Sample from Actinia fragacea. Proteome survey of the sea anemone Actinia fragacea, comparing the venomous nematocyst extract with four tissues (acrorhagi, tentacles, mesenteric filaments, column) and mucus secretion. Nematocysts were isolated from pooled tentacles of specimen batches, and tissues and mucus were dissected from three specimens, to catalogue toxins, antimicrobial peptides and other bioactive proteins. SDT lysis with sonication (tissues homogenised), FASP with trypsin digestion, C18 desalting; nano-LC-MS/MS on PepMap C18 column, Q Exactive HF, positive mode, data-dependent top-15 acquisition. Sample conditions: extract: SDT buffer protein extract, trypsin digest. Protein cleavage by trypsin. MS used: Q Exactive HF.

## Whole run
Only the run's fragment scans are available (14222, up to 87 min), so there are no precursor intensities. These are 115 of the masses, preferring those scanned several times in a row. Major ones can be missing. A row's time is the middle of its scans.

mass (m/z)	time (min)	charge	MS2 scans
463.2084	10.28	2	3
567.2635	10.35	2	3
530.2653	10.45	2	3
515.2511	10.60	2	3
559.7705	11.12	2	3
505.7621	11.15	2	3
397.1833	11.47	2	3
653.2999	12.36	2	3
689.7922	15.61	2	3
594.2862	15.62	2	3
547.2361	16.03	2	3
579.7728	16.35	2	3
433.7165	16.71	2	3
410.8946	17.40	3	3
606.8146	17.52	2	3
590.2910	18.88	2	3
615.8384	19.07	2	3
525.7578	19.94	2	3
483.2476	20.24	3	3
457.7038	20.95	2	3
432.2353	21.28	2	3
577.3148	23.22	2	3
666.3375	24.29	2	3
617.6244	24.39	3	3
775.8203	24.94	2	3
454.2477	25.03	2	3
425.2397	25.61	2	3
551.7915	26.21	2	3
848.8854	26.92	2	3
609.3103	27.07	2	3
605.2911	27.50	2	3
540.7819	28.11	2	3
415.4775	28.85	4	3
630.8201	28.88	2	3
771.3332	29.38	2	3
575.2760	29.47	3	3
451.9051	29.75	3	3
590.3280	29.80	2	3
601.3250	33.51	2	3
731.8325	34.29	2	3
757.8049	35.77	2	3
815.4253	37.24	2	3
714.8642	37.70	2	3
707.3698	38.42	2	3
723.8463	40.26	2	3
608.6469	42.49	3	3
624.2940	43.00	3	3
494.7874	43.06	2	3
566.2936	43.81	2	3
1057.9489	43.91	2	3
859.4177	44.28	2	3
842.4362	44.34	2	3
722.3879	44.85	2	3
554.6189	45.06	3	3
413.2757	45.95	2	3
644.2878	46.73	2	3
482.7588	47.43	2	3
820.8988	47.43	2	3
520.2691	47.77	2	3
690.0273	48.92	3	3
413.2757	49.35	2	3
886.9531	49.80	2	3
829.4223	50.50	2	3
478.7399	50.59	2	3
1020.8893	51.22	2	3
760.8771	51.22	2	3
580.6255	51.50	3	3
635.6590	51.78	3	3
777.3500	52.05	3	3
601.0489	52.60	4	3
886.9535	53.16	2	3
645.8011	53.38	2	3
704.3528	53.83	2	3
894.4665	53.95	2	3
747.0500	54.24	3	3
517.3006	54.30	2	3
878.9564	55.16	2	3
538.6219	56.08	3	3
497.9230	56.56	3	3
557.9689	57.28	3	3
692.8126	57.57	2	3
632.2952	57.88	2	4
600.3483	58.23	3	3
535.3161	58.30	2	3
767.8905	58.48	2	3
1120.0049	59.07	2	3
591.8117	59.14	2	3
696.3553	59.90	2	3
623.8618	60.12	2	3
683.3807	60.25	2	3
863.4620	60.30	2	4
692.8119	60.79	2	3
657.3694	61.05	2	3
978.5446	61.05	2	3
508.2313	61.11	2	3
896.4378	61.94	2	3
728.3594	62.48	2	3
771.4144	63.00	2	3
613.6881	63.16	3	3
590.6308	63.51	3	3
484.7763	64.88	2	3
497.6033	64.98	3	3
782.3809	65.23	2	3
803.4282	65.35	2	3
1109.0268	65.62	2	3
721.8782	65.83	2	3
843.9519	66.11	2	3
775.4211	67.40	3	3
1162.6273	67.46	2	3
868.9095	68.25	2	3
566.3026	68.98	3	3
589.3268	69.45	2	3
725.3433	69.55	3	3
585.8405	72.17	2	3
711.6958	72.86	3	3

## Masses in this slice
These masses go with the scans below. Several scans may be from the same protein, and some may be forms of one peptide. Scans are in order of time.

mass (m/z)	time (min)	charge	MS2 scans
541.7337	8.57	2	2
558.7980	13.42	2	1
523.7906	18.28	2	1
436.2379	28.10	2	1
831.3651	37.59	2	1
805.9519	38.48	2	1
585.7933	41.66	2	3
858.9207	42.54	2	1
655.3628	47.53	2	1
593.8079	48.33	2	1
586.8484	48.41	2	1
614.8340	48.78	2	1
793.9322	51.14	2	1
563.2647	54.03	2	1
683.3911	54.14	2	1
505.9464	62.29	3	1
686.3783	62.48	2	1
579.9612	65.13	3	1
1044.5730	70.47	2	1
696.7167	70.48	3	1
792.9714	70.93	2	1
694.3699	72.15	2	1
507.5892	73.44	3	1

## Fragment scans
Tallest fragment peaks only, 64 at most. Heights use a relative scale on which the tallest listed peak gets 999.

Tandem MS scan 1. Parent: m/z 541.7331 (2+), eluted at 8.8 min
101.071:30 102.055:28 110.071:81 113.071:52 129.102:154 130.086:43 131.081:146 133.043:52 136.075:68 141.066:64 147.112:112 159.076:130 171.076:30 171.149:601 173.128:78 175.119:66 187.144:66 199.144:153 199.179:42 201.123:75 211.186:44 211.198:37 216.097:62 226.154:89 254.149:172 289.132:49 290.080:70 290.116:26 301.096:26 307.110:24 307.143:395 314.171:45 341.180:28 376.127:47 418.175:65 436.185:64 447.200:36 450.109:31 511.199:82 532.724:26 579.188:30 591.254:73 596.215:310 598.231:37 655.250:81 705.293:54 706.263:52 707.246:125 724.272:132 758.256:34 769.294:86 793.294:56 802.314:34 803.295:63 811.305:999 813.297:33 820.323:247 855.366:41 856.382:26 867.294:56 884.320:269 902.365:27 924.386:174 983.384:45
Call: GTISQC[+57.0215]EC[+57.0215]K [99%]
Fragment matches:
101.071 → Imm-Q
102.055 → Imm-E
129.102 → y1-H2O
130.086 → y1-NH3
131.081 → a2
133.043 → Imm-C(cam)
141.066 → b2-H2O
147.112 → y1
159.076 → b2
173.128 → internal IS-CO
201.123 → internal IS
216.097 → internal SQ
254.149 → b3-H2O
289.132 → y2-H2O
290.080 → internal C[+57.0215]E
290.116 → y2-NH3
307.143 → y2
341.180 → b4-H2O
376.127 → internal SQC[+57.0215]
418.175 → y3-H2O
436.185 → y3
450.109 → internal C[+57.0215]EC[+57.0215]
532.724 → p-H2O²⁺
579.188 → y4-NH3
596.215 → y4
706.263 → y5-H2O
707.246 → y5-NH3
724.272 → y5
793.294 → y6-H2O
811.305 → y6
924.386 → y7

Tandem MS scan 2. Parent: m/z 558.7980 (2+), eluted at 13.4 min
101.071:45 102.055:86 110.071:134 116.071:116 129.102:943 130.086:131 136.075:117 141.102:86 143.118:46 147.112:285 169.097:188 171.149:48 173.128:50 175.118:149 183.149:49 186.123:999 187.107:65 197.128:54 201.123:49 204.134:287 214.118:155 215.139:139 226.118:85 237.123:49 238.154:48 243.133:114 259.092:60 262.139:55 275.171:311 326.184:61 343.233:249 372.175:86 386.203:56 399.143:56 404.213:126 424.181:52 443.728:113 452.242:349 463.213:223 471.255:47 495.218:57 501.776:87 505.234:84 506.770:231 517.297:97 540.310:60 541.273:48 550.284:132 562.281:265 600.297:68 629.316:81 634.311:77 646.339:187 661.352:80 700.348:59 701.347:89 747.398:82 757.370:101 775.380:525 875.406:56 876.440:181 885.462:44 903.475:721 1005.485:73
Call: NVKEEVE[+14.0157]AGK [30%]; or NVKEE[+14.0157]VEAGK [15%]
Fragment matches (top candidate):
102.055 → Imm-E
129.102 → y1-H2O
130.086 → y1-NH3
147.112 → y1
186.123 → a2
187.107 → y2-NH3
204.134 → y2
214.118 → b2
215.139 → internal VE[+14.0157]-CO
243.133 → internal VE[+14.0157]
259.092 → internal EE
275.171 → y3
372.175 → internal EVE[+14.0157]
443.728 → y8-NH3²⁺
452.242 → y8²⁺
471.255 → b4
501.776 → y9²⁺
517.297 → y5
550.284 → p-NH3²⁺
600.297 → b5
629.316 → y6-NH3
646.339 → y6
757.370 → y7-H2O
775.380 → y7
885.462 → y8-H2O
903.475 → y8

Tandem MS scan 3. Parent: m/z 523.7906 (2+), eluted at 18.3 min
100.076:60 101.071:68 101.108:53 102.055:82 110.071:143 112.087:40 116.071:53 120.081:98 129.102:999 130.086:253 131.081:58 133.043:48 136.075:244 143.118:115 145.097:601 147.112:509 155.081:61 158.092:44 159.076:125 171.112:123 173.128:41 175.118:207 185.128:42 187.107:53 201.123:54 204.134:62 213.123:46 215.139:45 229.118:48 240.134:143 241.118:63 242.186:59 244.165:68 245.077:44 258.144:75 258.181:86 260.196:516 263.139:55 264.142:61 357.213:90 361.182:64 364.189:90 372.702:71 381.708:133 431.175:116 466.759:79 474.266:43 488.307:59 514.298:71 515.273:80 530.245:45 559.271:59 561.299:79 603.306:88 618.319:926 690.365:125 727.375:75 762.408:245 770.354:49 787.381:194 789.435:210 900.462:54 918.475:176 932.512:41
Call: KEVSDLDIK [99%]
Fragment matches:
101.108 → a1
102.055 → Imm-E
129.102 → y1-H2O
130.086 → y1-NH3
147.112 → y1
240.134 → b2-H2O
241.118 → b2-NH3
242.186 → y2-H2O
258.144 → b2
260.196 → y2
357.213 → b3
431.175 → internal EVSD
488.307 → y4
515.273 → p-NH3²⁺
559.271 → b5
690.365 → y6
770.354 → b7-NH3
787.381 → b7
789.435 → y7
900.462 → b8
918.475 → y8

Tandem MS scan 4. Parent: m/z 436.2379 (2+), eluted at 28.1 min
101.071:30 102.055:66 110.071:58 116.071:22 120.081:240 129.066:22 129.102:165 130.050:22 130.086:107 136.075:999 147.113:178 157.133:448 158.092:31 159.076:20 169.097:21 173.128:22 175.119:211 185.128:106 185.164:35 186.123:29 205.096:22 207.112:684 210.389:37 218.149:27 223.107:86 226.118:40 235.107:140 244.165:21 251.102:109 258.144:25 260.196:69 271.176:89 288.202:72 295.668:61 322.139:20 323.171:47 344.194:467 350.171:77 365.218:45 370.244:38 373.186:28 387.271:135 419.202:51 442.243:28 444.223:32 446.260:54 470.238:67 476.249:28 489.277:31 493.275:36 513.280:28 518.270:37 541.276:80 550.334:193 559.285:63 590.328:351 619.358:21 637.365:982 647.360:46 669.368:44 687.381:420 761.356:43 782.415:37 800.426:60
Call: AYSYVIR [99%]
Fragment matches:
136.075 → Imm-Y
158.092 → y1-NH3
175.119 → y1
207.112 → a2
223.107 → internal YS-CO
235.107 → b2
251.102 → internal YS
271.176 → y2-NH3
288.202 → y2
322.139 → b3
350.171 → internal SYV
370.244 → y3-NH3
387.271 → y3
550.334 → y4
619.358 → y5-H2O
637.365 → y5
782.415 → y6-H2O
800.426 → y6

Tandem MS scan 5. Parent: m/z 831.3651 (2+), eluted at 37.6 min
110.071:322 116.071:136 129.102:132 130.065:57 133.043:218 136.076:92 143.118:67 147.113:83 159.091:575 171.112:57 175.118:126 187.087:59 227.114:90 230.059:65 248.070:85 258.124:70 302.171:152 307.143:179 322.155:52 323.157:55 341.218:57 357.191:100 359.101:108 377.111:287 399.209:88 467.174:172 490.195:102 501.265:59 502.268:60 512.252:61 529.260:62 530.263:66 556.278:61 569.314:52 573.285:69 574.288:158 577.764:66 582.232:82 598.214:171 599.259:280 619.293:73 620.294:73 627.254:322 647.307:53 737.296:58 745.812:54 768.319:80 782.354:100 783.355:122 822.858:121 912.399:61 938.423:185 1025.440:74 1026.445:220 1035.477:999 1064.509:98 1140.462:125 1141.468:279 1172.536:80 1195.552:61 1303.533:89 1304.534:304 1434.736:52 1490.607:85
Call: C[+57.0215]SELHPGLGLMC[+57.0215]C[+57.0215]K [99%]
Fragment matches:
110.071 → Imm-H
129.102 → y1-H2O
133.043 → a1
143.118 → internal GL-CO
147.113 → y1
171.112 → internal GL
230.059 → b2-H2O
248.070 → b2
307.143 → y2
341.218 → internal GLGL
359.101 → b3-H2O
377.111 → b3
467.174 → y3
490.195 → b4
569.314 → internal PGLGLM
598.214 → y4
599.259 → a5
627.254 → b5
768.319 → y6
822.858 → p-NH3²⁺
938.423 → y8
1035.477 → y9
1064.509 → b10
1172.536 → y10
1195.552 → b11

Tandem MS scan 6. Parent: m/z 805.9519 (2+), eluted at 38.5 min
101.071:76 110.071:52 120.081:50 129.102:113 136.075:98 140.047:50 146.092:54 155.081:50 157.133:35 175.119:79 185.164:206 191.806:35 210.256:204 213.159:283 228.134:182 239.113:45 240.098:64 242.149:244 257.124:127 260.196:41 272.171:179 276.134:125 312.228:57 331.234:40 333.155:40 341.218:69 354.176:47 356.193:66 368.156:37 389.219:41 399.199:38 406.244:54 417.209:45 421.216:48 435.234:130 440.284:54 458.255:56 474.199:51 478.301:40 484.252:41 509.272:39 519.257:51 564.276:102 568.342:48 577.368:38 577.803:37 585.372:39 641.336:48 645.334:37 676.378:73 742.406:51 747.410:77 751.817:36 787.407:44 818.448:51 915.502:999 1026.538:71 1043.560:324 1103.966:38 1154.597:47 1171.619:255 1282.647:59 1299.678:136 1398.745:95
Call: VIVQQQPAAQIYPR [99%]
Fragment matches:
101.071 → Imm-Q
136.075 → Imm-Y
175.119 → y1
185.164 → a2
213.159 → b2
228.134 → internal VQ
242.149 → internal QI
257.124 → internal QQ
272.171 → y2
312.228 → b3
341.218 → internal IVQ
354.176 → internal QQP
356.193 → internal VQQ
435.234 → y3
440.284 → b4
458.255 → y8²⁺
484.252 → internal VQQQ
568.342 → b5
577.803 → y10-NH3²⁺
676.378 → y5
747.410 → y6
818.448 → y7
915.502 → y8
1026.538 → y9-NH3
1043.560 → y9
1154.597 → y10-NH3
1171.619 → y10
1282.647 → y11-NH3
1299.678 → y11
1398.745 → y12

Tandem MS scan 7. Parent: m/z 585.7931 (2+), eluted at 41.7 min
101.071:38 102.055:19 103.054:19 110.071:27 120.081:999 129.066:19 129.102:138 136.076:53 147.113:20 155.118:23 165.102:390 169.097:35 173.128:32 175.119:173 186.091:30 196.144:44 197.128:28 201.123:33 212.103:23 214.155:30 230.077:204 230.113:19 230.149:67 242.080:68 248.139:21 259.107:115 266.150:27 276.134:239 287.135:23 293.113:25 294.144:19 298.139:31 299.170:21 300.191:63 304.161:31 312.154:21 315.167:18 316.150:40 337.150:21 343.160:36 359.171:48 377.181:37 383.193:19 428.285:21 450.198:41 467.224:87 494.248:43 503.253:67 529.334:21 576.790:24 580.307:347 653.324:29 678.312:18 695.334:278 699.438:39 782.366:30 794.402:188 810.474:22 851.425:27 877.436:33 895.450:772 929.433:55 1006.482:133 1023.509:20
Call: QIFETETFR [55%]
Fragment matches:
101.071 → a1
102.055 → Imm-E
120.081 → Imm-F
175.119 → y1
214.155 → a2
576.790 → p-H2O²⁺
653.324 → y5
782.366 → y6
929.433 → y7

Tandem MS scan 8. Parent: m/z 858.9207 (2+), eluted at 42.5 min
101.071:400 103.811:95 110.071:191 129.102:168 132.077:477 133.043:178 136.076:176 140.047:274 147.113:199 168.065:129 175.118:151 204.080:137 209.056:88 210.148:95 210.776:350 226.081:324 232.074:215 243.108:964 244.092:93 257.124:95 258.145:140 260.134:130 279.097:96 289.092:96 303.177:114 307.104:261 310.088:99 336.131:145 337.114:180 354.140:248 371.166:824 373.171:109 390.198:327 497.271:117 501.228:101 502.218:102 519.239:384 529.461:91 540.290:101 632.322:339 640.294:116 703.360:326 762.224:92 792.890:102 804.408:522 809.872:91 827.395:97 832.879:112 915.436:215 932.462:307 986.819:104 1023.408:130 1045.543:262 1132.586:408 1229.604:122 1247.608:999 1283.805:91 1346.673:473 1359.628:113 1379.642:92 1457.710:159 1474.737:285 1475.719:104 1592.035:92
Call: NQQVDSLQTAIENEK [99%]
Fragment matches:
101.071 → Imm-Q
129.102 → y1-H2O
147.113 → y1
226.081 → b2-NH3
243.108 → b2
244.092 → internal EN
257.124 → internal QQ
258.145 → y2-H2O
354.140 → b3-NH3
371.166 → b3
373.171 → y3-NH3
390.198 → y3
501.228 → y4-H2O
502.218 → y4-NH3
519.239 → y4
632.322 → y5
703.360 → y6
792.890 → y14-H2O²⁺
804.408 → y7
915.436 → y8-NH3
932.462 → y8
1045.543 → y9
1132.586 → y10
1229.604 → y11-H2O
1247.608 → y11
1346.673 → y12
1457.710 → y13-NH3
1474.737 → y13

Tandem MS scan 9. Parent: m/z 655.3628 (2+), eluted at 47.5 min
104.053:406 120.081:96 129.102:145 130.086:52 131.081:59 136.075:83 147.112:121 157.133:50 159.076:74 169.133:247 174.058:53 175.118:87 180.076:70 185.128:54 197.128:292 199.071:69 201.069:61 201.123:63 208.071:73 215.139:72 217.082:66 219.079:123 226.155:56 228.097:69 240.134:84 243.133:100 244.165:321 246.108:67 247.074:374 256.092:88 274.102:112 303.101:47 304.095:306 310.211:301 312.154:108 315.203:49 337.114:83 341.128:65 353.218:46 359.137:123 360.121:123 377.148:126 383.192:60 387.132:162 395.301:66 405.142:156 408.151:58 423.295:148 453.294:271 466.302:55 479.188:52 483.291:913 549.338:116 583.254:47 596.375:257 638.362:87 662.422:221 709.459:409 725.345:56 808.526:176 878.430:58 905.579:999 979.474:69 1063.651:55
Call: MDGTPVIIPAAPK [99%]
Fragment matches:
104.053 → Imm-M
129.102 → y1-H2O
130.086 → y1-NH3
131.081 → internal GT-CO
147.112 → y1
159.076 → internal GT
169.133 → internal PV-CO
197.128 → internal PV
219.079 → a2
226.155 → y2-H2O
240.134 → internal PAA
244.165 → y2
247.074 → b2
256.092 → internal DGT-H2O
274.102 → internal DGT
304.095 → b3
310.211 → internal PVI
315.203 → y3
353.218 → internal IPAA
377.148 → a4
387.132 → b4-H2O
405.142 → b4
423.295 → internal PVII
453.294 → y9²⁺
483.291 → y5
583.254 → b6-H2O
596.375 → y6
709.459 → y7
808.526 → y8
905.579 → y9
1063.651 → y11

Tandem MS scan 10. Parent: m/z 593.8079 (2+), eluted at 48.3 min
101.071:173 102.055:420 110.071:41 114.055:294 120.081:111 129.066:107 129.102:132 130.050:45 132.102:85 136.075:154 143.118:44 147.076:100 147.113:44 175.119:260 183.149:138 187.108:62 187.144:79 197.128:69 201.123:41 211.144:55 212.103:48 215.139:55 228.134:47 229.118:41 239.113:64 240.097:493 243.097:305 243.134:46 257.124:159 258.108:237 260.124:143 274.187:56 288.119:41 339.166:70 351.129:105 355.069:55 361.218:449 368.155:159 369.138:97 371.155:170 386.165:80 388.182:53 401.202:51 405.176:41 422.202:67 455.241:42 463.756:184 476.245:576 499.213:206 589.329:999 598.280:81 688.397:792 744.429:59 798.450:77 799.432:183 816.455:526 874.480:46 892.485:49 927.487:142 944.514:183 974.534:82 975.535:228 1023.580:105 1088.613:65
Call: [+42.0106]-AEQQVIDSVR [99%]
Fragment matches:
101.071 → Imm-Q
102.055 → Imm-E
114.055 → b1
175.119 → y1
187.108 → internal SV
201.123 → internal ID-CO
228.134 → internal QV
229.118 → internal ID
240.097 → internal EQ-H2O
243.097 → b2
257.124 → internal QQ
258.108 → internal EQ
274.187 → y2
361.218 → y3
368.155 → internal EQQ-H2O
371.155 → b3
386.165 → internal EQQ
463.756 → y8-H2O²⁺
476.245 → y4
499.213 → b4
589.329 → y5
598.280 → b5
688.397 → y6
798.450 → y7-H2O
799.432 → y7-NH3
816.455 → y7
927.487 → y8-NH3
944.514 → y8

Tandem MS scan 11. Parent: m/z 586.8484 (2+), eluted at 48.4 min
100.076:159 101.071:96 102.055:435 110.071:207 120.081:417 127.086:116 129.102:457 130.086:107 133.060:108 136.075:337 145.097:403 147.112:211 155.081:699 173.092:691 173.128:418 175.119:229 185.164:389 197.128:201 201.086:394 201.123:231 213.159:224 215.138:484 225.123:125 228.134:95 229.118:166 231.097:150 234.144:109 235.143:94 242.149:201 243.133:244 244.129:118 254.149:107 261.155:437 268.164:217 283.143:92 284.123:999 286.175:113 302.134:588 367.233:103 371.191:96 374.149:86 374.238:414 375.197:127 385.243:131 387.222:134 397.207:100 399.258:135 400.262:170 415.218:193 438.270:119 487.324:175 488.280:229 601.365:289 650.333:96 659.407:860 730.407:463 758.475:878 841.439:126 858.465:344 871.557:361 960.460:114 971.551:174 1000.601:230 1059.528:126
Call: ATEIVATILNK [99%]
Fragment matches:
102.055 → Imm-E
129.102 → y1-H2O
130.086 → y1-NH3
145.097 → a2
147.112 → y1
155.081 → b2-H2O
173.092 → b2
185.164 → internal IV-CO
197.128 → internal TI-H2O
213.159 → internal IV
215.138 → internal TI
225.123 → internal EI-H2O
228.134 → internal LN
231.097 → internal TE
243.133 → internal EI
244.129 → y2-NH3
261.155 → y2
284.123 → b3-H2O
286.175 → y5-NH3²⁺
302.134 → b3
374.238 → y3
385.243 → internal IVAT
387.222 → a4
397.207 → b4-H2O
399.258 → internal ATIL
415.218 → b4
487.324 → y4
659.407 → y6
758.475 → y7
871.557 → y8
1000.601 → y9

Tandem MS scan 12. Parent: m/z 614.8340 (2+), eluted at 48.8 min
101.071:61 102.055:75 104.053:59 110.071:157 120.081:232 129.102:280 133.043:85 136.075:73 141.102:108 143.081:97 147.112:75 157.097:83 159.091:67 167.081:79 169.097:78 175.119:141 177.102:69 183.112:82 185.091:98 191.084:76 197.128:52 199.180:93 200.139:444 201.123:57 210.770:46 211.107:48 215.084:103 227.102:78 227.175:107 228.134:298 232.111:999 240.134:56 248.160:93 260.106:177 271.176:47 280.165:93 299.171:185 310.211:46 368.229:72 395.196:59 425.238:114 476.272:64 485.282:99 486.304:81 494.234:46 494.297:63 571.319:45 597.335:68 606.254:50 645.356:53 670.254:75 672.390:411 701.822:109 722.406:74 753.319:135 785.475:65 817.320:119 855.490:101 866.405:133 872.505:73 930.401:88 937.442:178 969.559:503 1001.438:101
Call: C[+57.0215]VPSLPVIDTK [99%]
Fragment matches:
129.102 → y1-H2O
133.043 → a1
147.112 → y1
232.111 → a2
248.160 → y2
260.106 → b2
310.211 → internal LPV
425.238 → internal PVID
476.272 → y4
485.282 → y9²⁺
494.297 → internal PSLPV
672.390 → y6
785.475 → y7
872.505 → y8
969.559 → y9
Likely co-fragmented peptide: NLALFC[+57.0215]DTM[+15.9949]K/2 at m/z 614.79, with b2 228.134, b3 299.171, y3 395.196, y5 670.254, y6 817.320, y7 930.401, y8 1001.438

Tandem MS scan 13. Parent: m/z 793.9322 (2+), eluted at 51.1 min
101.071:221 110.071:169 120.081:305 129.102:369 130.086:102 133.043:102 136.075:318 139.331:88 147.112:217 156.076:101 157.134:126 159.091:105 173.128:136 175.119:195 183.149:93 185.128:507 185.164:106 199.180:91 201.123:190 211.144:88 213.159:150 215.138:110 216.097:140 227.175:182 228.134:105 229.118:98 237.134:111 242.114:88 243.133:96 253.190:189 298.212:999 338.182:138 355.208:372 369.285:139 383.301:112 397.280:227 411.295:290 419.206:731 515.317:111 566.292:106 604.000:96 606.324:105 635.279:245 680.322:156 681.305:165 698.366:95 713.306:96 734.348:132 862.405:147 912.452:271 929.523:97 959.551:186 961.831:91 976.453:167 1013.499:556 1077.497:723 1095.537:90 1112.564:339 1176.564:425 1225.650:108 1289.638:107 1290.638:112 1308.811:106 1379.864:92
Call: LALLVTNQVTDPM[+15.9949]R [99%]
Fragment matches:
101.071 → Imm-Q
157.134 → a2
175.119 → y1
185.128 → b2
298.212 → b3
355.208 → y3-CH4SO
383.301 → a4
397.280 → internal ALLV
411.295 → b4
419.206 → y3
635.279 → y5
734.348 → y6
862.405 → y7
912.452 → y8-CH4SO
976.453 → y8
1013.499 → y9-CH4SO
1077.497 → y9
1112.564 → y10-CH4SO
1176.564 → y10
1225.650 → y11-CH4SO
1289.638 → y11
1290.638 → y11 isotope

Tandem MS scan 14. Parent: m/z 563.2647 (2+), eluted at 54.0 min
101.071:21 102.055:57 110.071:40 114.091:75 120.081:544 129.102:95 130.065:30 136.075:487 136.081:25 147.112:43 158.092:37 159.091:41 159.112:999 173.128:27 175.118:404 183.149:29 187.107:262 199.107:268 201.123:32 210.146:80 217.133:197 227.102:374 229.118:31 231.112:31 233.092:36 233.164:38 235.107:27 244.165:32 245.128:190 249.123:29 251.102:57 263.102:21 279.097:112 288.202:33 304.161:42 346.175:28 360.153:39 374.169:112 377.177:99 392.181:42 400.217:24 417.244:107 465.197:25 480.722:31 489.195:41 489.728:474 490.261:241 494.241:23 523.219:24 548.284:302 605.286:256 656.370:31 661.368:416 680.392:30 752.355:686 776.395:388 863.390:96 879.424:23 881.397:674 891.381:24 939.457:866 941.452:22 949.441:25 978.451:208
Call: FPEFDLSDR [99%]
Fragment matches:
102.055 → Imm-E
120.081 → Imm-F
158.092 → y1-NH3
173.128 → internal LS-CO
175.118 → y1
199.107 → internal PE-CO
201.123 → internal LS
217.133 → a2
227.102 → internal PE
229.118 → internal DL
235.107 → internal FD-CO
245.128 → b2
263.102 → internal FD
346.175 → a3
360.153 → y3-NH3
374.169 → b3
377.177 → y3
480.722 → y8-H2O²⁺
489.195 → internal PEFD
489.728 → y8²⁺
490.261 → y4
605.286 → y5
752.355 → y6
863.390 → y7-H2O
881.397 → y7
978.451 → y8

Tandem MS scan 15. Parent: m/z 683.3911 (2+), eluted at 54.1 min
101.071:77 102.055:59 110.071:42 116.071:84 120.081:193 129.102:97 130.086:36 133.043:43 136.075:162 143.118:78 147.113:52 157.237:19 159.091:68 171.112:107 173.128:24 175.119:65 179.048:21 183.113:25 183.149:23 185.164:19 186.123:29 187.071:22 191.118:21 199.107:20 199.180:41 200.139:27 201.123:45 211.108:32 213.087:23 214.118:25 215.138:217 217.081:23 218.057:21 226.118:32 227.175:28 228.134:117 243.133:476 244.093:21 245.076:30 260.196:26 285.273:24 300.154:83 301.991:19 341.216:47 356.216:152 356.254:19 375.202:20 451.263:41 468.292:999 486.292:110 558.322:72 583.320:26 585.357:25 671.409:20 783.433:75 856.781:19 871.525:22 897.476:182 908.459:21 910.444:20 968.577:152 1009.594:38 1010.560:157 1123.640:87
Call: IEILNVTDPPVR [99%]
Fragment matches:
102.055 → Imm-E
173.128 → internal VT-CO
175.119 → y1
183.113 → internal VT-H2O
186.123 → internal NV-CO
199.180 → internal IL-CO
200.139 → internal LN-CO
201.123 → internal VT
213.087 → internal DP
214.118 → internal NV
215.138 → a2
217.081 → internal TD
227.175 → internal IL
228.134 → internal LN
243.133 → b2
341.216 → internal ILN
356.216 → b3
451.263 → y4-NH3
468.292 → y4
583.320 → y5
783.433 → y7
897.476 → y8
1010.560 → y9
1123.640 → y10

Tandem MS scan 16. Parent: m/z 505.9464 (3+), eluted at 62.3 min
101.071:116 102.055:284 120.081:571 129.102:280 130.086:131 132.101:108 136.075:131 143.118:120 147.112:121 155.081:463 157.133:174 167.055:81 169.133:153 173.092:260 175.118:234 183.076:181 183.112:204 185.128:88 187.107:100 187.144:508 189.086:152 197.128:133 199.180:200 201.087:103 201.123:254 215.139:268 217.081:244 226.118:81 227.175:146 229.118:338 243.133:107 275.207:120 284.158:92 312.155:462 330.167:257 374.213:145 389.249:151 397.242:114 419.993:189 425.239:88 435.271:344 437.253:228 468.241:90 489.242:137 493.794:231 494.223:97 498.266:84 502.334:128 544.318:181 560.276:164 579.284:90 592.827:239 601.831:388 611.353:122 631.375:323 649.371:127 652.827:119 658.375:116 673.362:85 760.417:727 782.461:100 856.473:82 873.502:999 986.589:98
Call: EALDTILEELNKK [99%]
Fragment matches:
102.055 → a1
129.102 → y1-H2O
130.086 → y1-NH3
147.112 → y1
173.092 → a2
183.076 → b2-H2O
201.087 → b2
275.207 → y2
312.155 → internal LDT-H2O
330.167 → internal LDT
389.249 → y3
437.253 → y7²⁺
493.794 → y8²⁺
502.334 → y4
544.318 → y9²⁺
592.827 → y10-H2O²⁺
601.831 → y10²⁺
631.375 → y5
649.371 → y11-H2O²⁺
658.375 → y11²⁺
760.417 → y6
856.473 → y7-NH3
873.502 → y7
986.589 → y8

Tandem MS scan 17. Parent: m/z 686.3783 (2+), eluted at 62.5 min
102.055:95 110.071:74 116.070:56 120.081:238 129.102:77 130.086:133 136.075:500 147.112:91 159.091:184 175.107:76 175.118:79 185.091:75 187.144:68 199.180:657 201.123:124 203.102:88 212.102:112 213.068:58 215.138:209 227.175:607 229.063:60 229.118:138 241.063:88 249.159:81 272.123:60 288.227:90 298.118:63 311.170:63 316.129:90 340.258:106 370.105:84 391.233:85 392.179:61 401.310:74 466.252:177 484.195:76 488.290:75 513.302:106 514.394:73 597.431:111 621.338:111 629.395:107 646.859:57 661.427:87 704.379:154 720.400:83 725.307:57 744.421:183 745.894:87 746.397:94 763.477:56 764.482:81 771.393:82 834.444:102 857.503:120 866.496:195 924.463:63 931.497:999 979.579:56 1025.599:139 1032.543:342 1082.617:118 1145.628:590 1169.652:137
Call: TTSGPALDLDILR [90%]
Fragment matches:
175.107 → a2
175.118 → y1
185.091 → b2-H2O
203.102 → b2
272.123 → b3-H2O
513.302 → y9²⁺
629.395 → y5
744.421 → y6
857.503 → y7
1025.599 → y9
1082.617 → y10
1169.652 → y11

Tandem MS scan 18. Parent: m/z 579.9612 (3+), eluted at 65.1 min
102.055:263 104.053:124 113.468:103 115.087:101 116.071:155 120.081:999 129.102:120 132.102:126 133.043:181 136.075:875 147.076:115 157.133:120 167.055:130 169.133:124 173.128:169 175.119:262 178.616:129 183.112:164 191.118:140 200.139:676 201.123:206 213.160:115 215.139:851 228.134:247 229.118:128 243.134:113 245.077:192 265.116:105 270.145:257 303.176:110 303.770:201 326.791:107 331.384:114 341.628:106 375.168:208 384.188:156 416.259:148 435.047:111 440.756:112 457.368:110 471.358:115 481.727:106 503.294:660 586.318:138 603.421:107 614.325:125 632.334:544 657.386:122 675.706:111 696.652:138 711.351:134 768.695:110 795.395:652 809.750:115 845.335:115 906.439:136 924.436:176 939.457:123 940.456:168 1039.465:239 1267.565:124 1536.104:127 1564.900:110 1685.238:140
Call: NISSLALDEYESLQR [99%]
Fragment matches:
102.055 → Imm-E
136.075 → Imm-Y
175.119 → y1
200.139 → a2
228.134 → b2
303.176 → y2
384.188 → b4-H2O
416.259 → y3
503.294 → y4
586.318 → b6
614.325 → y5-H2O
632.334 → y5
795.395 → y6
924.436 → y7
1039.465 → y8

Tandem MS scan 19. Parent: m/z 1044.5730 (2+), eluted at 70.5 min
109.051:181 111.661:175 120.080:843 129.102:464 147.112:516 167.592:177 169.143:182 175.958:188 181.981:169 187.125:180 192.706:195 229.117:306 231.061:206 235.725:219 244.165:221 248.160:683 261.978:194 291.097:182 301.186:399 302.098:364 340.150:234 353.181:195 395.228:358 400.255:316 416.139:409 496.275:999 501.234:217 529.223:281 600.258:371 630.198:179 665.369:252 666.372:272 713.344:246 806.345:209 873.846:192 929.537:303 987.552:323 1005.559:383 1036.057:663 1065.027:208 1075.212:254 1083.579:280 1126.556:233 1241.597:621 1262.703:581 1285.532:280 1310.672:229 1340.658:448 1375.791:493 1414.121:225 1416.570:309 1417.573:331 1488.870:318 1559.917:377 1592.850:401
Call: DDANLALLTRPELGITFTK [99%]
Fragment matches:
120.080 → Imm-F
129.102 → y1-H2O
147.112 → y1
231.061 → b2
248.160 → y2
302.098 → b3
395.228 → y3
416.139 → b4
496.275 → y4
529.223 → b5
600.258 → b6
713.344 → b7
929.537 → y17²⁺
987.552 → y9-H2O
1005.559 → y9
1036.057 → p-NH3²⁺
1083.579 → b10
1262.703 → y11
1375.791 → y12
1488.870 → y13
1559.917 → y14
1592.850 → b15

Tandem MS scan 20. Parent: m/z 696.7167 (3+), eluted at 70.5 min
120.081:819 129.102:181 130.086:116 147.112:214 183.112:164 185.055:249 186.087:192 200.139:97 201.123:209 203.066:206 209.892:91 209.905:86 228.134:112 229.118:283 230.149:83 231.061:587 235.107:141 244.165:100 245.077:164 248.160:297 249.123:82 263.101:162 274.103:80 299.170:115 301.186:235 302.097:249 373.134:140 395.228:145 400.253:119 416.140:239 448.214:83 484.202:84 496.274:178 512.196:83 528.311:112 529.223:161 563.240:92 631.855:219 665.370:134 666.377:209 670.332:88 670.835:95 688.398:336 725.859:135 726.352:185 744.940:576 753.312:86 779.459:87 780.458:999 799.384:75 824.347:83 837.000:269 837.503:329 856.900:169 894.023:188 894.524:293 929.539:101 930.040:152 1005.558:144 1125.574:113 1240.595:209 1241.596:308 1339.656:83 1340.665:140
Same neutral mass as scan 19, at another charge and at about the same time. Recurring here: scan 19's b4, b5, y1, y2, y3, y4, y9 and y17²⁺.
Call: DDANLALLTRPELGITFTK [99%]
Fragment matches:
120.081 → Imm-F
129.102 → y1-H2O
130.086 → y1-NH3
147.112 → y1
186.087 → internal AN
200.139 → internal NL-CO
203.066 → a2
228.134 → internal NL
230.149 → y2-H2O
231.061 → b2
248.160 → y2
249.123 → internal TF
274.103 → a3
299.170 → internal ANL
302.097 → b3
395.228 → y3
416.140 → b4
496.274 → y4
512.196 → b5-NH3
529.223 → b5
631.855 → y11²⁺
666.377 → y6
688.398 → y12²⁺
744.940 → y13²⁺
779.459 → y7
780.458 → y14²⁺
837.000 → y15²⁺
837.503 → y15²⁺ isotope
894.023 → y16²⁺
894.524 → y16²⁺ isotope
929.539 → y17²⁺
930.040 → y17²⁺ isotope
1005.558 → y9

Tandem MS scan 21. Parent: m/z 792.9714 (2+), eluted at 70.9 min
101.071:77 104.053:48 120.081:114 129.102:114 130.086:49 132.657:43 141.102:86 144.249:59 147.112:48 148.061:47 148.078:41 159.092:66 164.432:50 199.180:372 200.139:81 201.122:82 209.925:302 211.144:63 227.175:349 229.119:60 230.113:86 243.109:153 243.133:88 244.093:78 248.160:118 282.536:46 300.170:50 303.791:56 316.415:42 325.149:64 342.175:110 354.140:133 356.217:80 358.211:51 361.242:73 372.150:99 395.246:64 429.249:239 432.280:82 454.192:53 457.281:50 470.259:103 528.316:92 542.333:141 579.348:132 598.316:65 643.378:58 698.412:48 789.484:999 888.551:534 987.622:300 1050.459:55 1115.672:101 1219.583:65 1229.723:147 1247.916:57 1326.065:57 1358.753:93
Call: LLENQVVPIFAITK [99%]
Fragment matches:
101.071 → Imm-Q
120.081 → Imm-F
129.102 → y1-H2O
130.086 → y1-NH3
147.112 → y1
199.180 → a2
211.144 → internal PI
227.175 → b2
243.109 → internal NQ
243.133 → internal LE
244.093 → internal EN
248.160 → y2
342.175 → internal NQV
354.140 → internal ENQ-H2O
356.217 → b3
358.211 → internal PIF
361.242 → y3
372.150 → internal ENQ
395.246 → y7²⁺
429.249 → internal PIFA
432.280 → y4
457.281 → internal VPIF
470.259 → b4
542.333 → internal PIFAI
579.348 → y5
598.316 → b5
643.378 → internal PIFAIT
789.484 → y7
888.551 → y8
987.622 → y9
1115.672 → y10
1229.723 → y11
1358.753 → y12

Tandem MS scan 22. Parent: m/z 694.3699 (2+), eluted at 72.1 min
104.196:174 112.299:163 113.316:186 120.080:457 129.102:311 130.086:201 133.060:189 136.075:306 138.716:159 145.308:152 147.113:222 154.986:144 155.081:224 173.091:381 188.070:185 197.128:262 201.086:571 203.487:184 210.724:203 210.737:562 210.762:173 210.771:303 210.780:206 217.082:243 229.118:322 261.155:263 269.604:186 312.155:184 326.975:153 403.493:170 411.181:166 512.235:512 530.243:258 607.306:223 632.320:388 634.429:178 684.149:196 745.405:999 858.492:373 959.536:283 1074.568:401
Relative to scan 16, the neutral mass is about 128.09 Da lighter. The peaks in common include scan 16's b2 and y1. Shifted by that mass: that scan's y3 to 261.155 (y2 here), y6 to 632.320 (y5 here), y7 to 745.405 (y6 here), y8 to 858.492 (y7 here).
Call: EALDTILEELNK [99%]
Fragment matches:
129.102 → y1-H2O
130.086 → y1-NH3
147.113 → y1
173.091 → a2
201.086 → b2
217.082 → internal DT
229.118 → internal LD
261.155 → y2
411.181 → b4-H2O
512.235 → b5-H2O
530.243 → b5
632.320 → y5
745.405 → y6
858.492 → y7
959.536 → y8
1074.568 → y9

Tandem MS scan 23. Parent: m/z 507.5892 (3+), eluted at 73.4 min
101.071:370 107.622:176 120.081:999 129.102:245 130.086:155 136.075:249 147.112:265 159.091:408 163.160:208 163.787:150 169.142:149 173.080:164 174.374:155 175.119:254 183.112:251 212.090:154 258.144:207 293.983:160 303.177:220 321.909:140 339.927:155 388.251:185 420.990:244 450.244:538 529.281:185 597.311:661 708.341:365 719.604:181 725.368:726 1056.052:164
Call: no reliable match

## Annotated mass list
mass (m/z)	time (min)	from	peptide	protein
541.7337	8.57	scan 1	GTISQC[+57.0215]EC[+57.0215]K	Uncharacterized protein LOC116306668 (A0A6P8IYL8)
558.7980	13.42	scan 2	NVKEEVE[+14.0157]AGK (only a guess)	Caldesmon-like isoform X1 (A0A6P8I7L5), if the peptide is right
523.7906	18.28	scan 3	KEVSDLDIK	Titin-like (A0A6P8ISM0)
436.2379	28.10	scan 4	AYSYVIR	Titin-like (A0A6P8ISM0)
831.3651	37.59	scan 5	C[+57.0215]SELHPGLGLMC[+57.0215]C[+57.0215]K	Uncharacterized protein LOC116308182 (A0A6P8J442)
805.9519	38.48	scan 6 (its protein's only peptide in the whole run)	VIVQQQPAAQIYPR	Uncharacterized protein LOC116301037 (A0A6P8IGJ0) (rests on one peptide)
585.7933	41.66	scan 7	QIFETETFR (uncertain)	Titin-like (A0A6P8ISM0), if the peptide is right
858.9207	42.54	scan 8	NQQVDSLQTAIENEK	ATP synthase subunit b (A0A6P8HAR8)
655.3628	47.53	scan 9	MDGTPVIIPAAPK	Titin-like (A0A6P8ISM0)
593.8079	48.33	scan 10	[+42.0106]-AEQQVIDSVR	Caldesmon-like isoform X1 (A0A6P8I7L5)
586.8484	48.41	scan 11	ATEIVATILNK	Titin-like (A0A6P8ISM0)
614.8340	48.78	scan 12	C[+57.0215]VPSLPVIDTK	Uncharacterized protein LOC116308182 (A0A6P8J442)
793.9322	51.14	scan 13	LALLVTNQVTDPM[+15.9949]R	glycogenin glucosyltransferase (A0A6P8HJB6)
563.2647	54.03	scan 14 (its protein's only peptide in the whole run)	FPEFDLSDR	Protein DEK-like (A0A6P8IRP1) (rests on one peptide)
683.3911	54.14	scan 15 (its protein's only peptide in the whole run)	IEILNVTDPPVR	Electron transfer flavoprotein subunit beta (A0A6P8HRF6) (rests on one peptide)
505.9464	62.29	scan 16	EALDTILEELNKK	Vacuolar protein-sorting-associated protein 25 (A0A6P8HZS5)
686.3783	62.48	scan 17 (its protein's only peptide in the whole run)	TTSGPALDLDILR	Large proline-rich protein BAG6 (A0A6P8HQV2) (rests on one peptide)
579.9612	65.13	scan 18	NISSLALDEYESLQR	Shootin-1-like isoform X1 (A0A6P8J4T2)
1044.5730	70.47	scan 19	DDANLALLTRPELGITFTK	glycogenin glucosyltransferase (A0A6P8HJB6)
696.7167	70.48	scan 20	DDANLALLTRPELGITFTK	glycogenin glucosyltransferase (A0A6P8HJB6)
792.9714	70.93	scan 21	LLENQVVPIFAITK	Integrin beta (A0A6P8IZR4)
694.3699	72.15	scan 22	EALDTILEELNK	Vacuolar protein-sorting-associated protein 25 (A0A6P8HZS5)
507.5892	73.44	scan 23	unassigned	-

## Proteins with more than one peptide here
- Scans 3, 4, 9 and 11: 4 peptides of Titin-like (LOC116304391, A0A6P8ISM0, Actinia tenebrosa). These scans cover residues 83-89, 164-174, 1194-1202 and 1507-1519 of its 1627 residues. Scan 7 may belong here too.
- Scans 5 and 12: 2 peptides of Uncharacterized protein LOC116308182 (LOC116308182, A0A6P8J442, Actinia tenebrosa). These scans cover residues 495-508 and 515-525 of its 597 residues.
- Scans 13, 19 and 20: 2 peptides of glycogenin glucosyltransferase (LOC116291870, A0A6P8HJB6, Actinia tenebrosa). These scans cover residues 40-53 and 73-91 of its 446 residues.
- Scans 16 and 22: 2 peptides of Vacuolar protein-sorting-associated protein 25 (LOC116294673, A0A6P8HZS5, Actinia tenebrosa). These scans cover residues 72-84 of its 182 residues.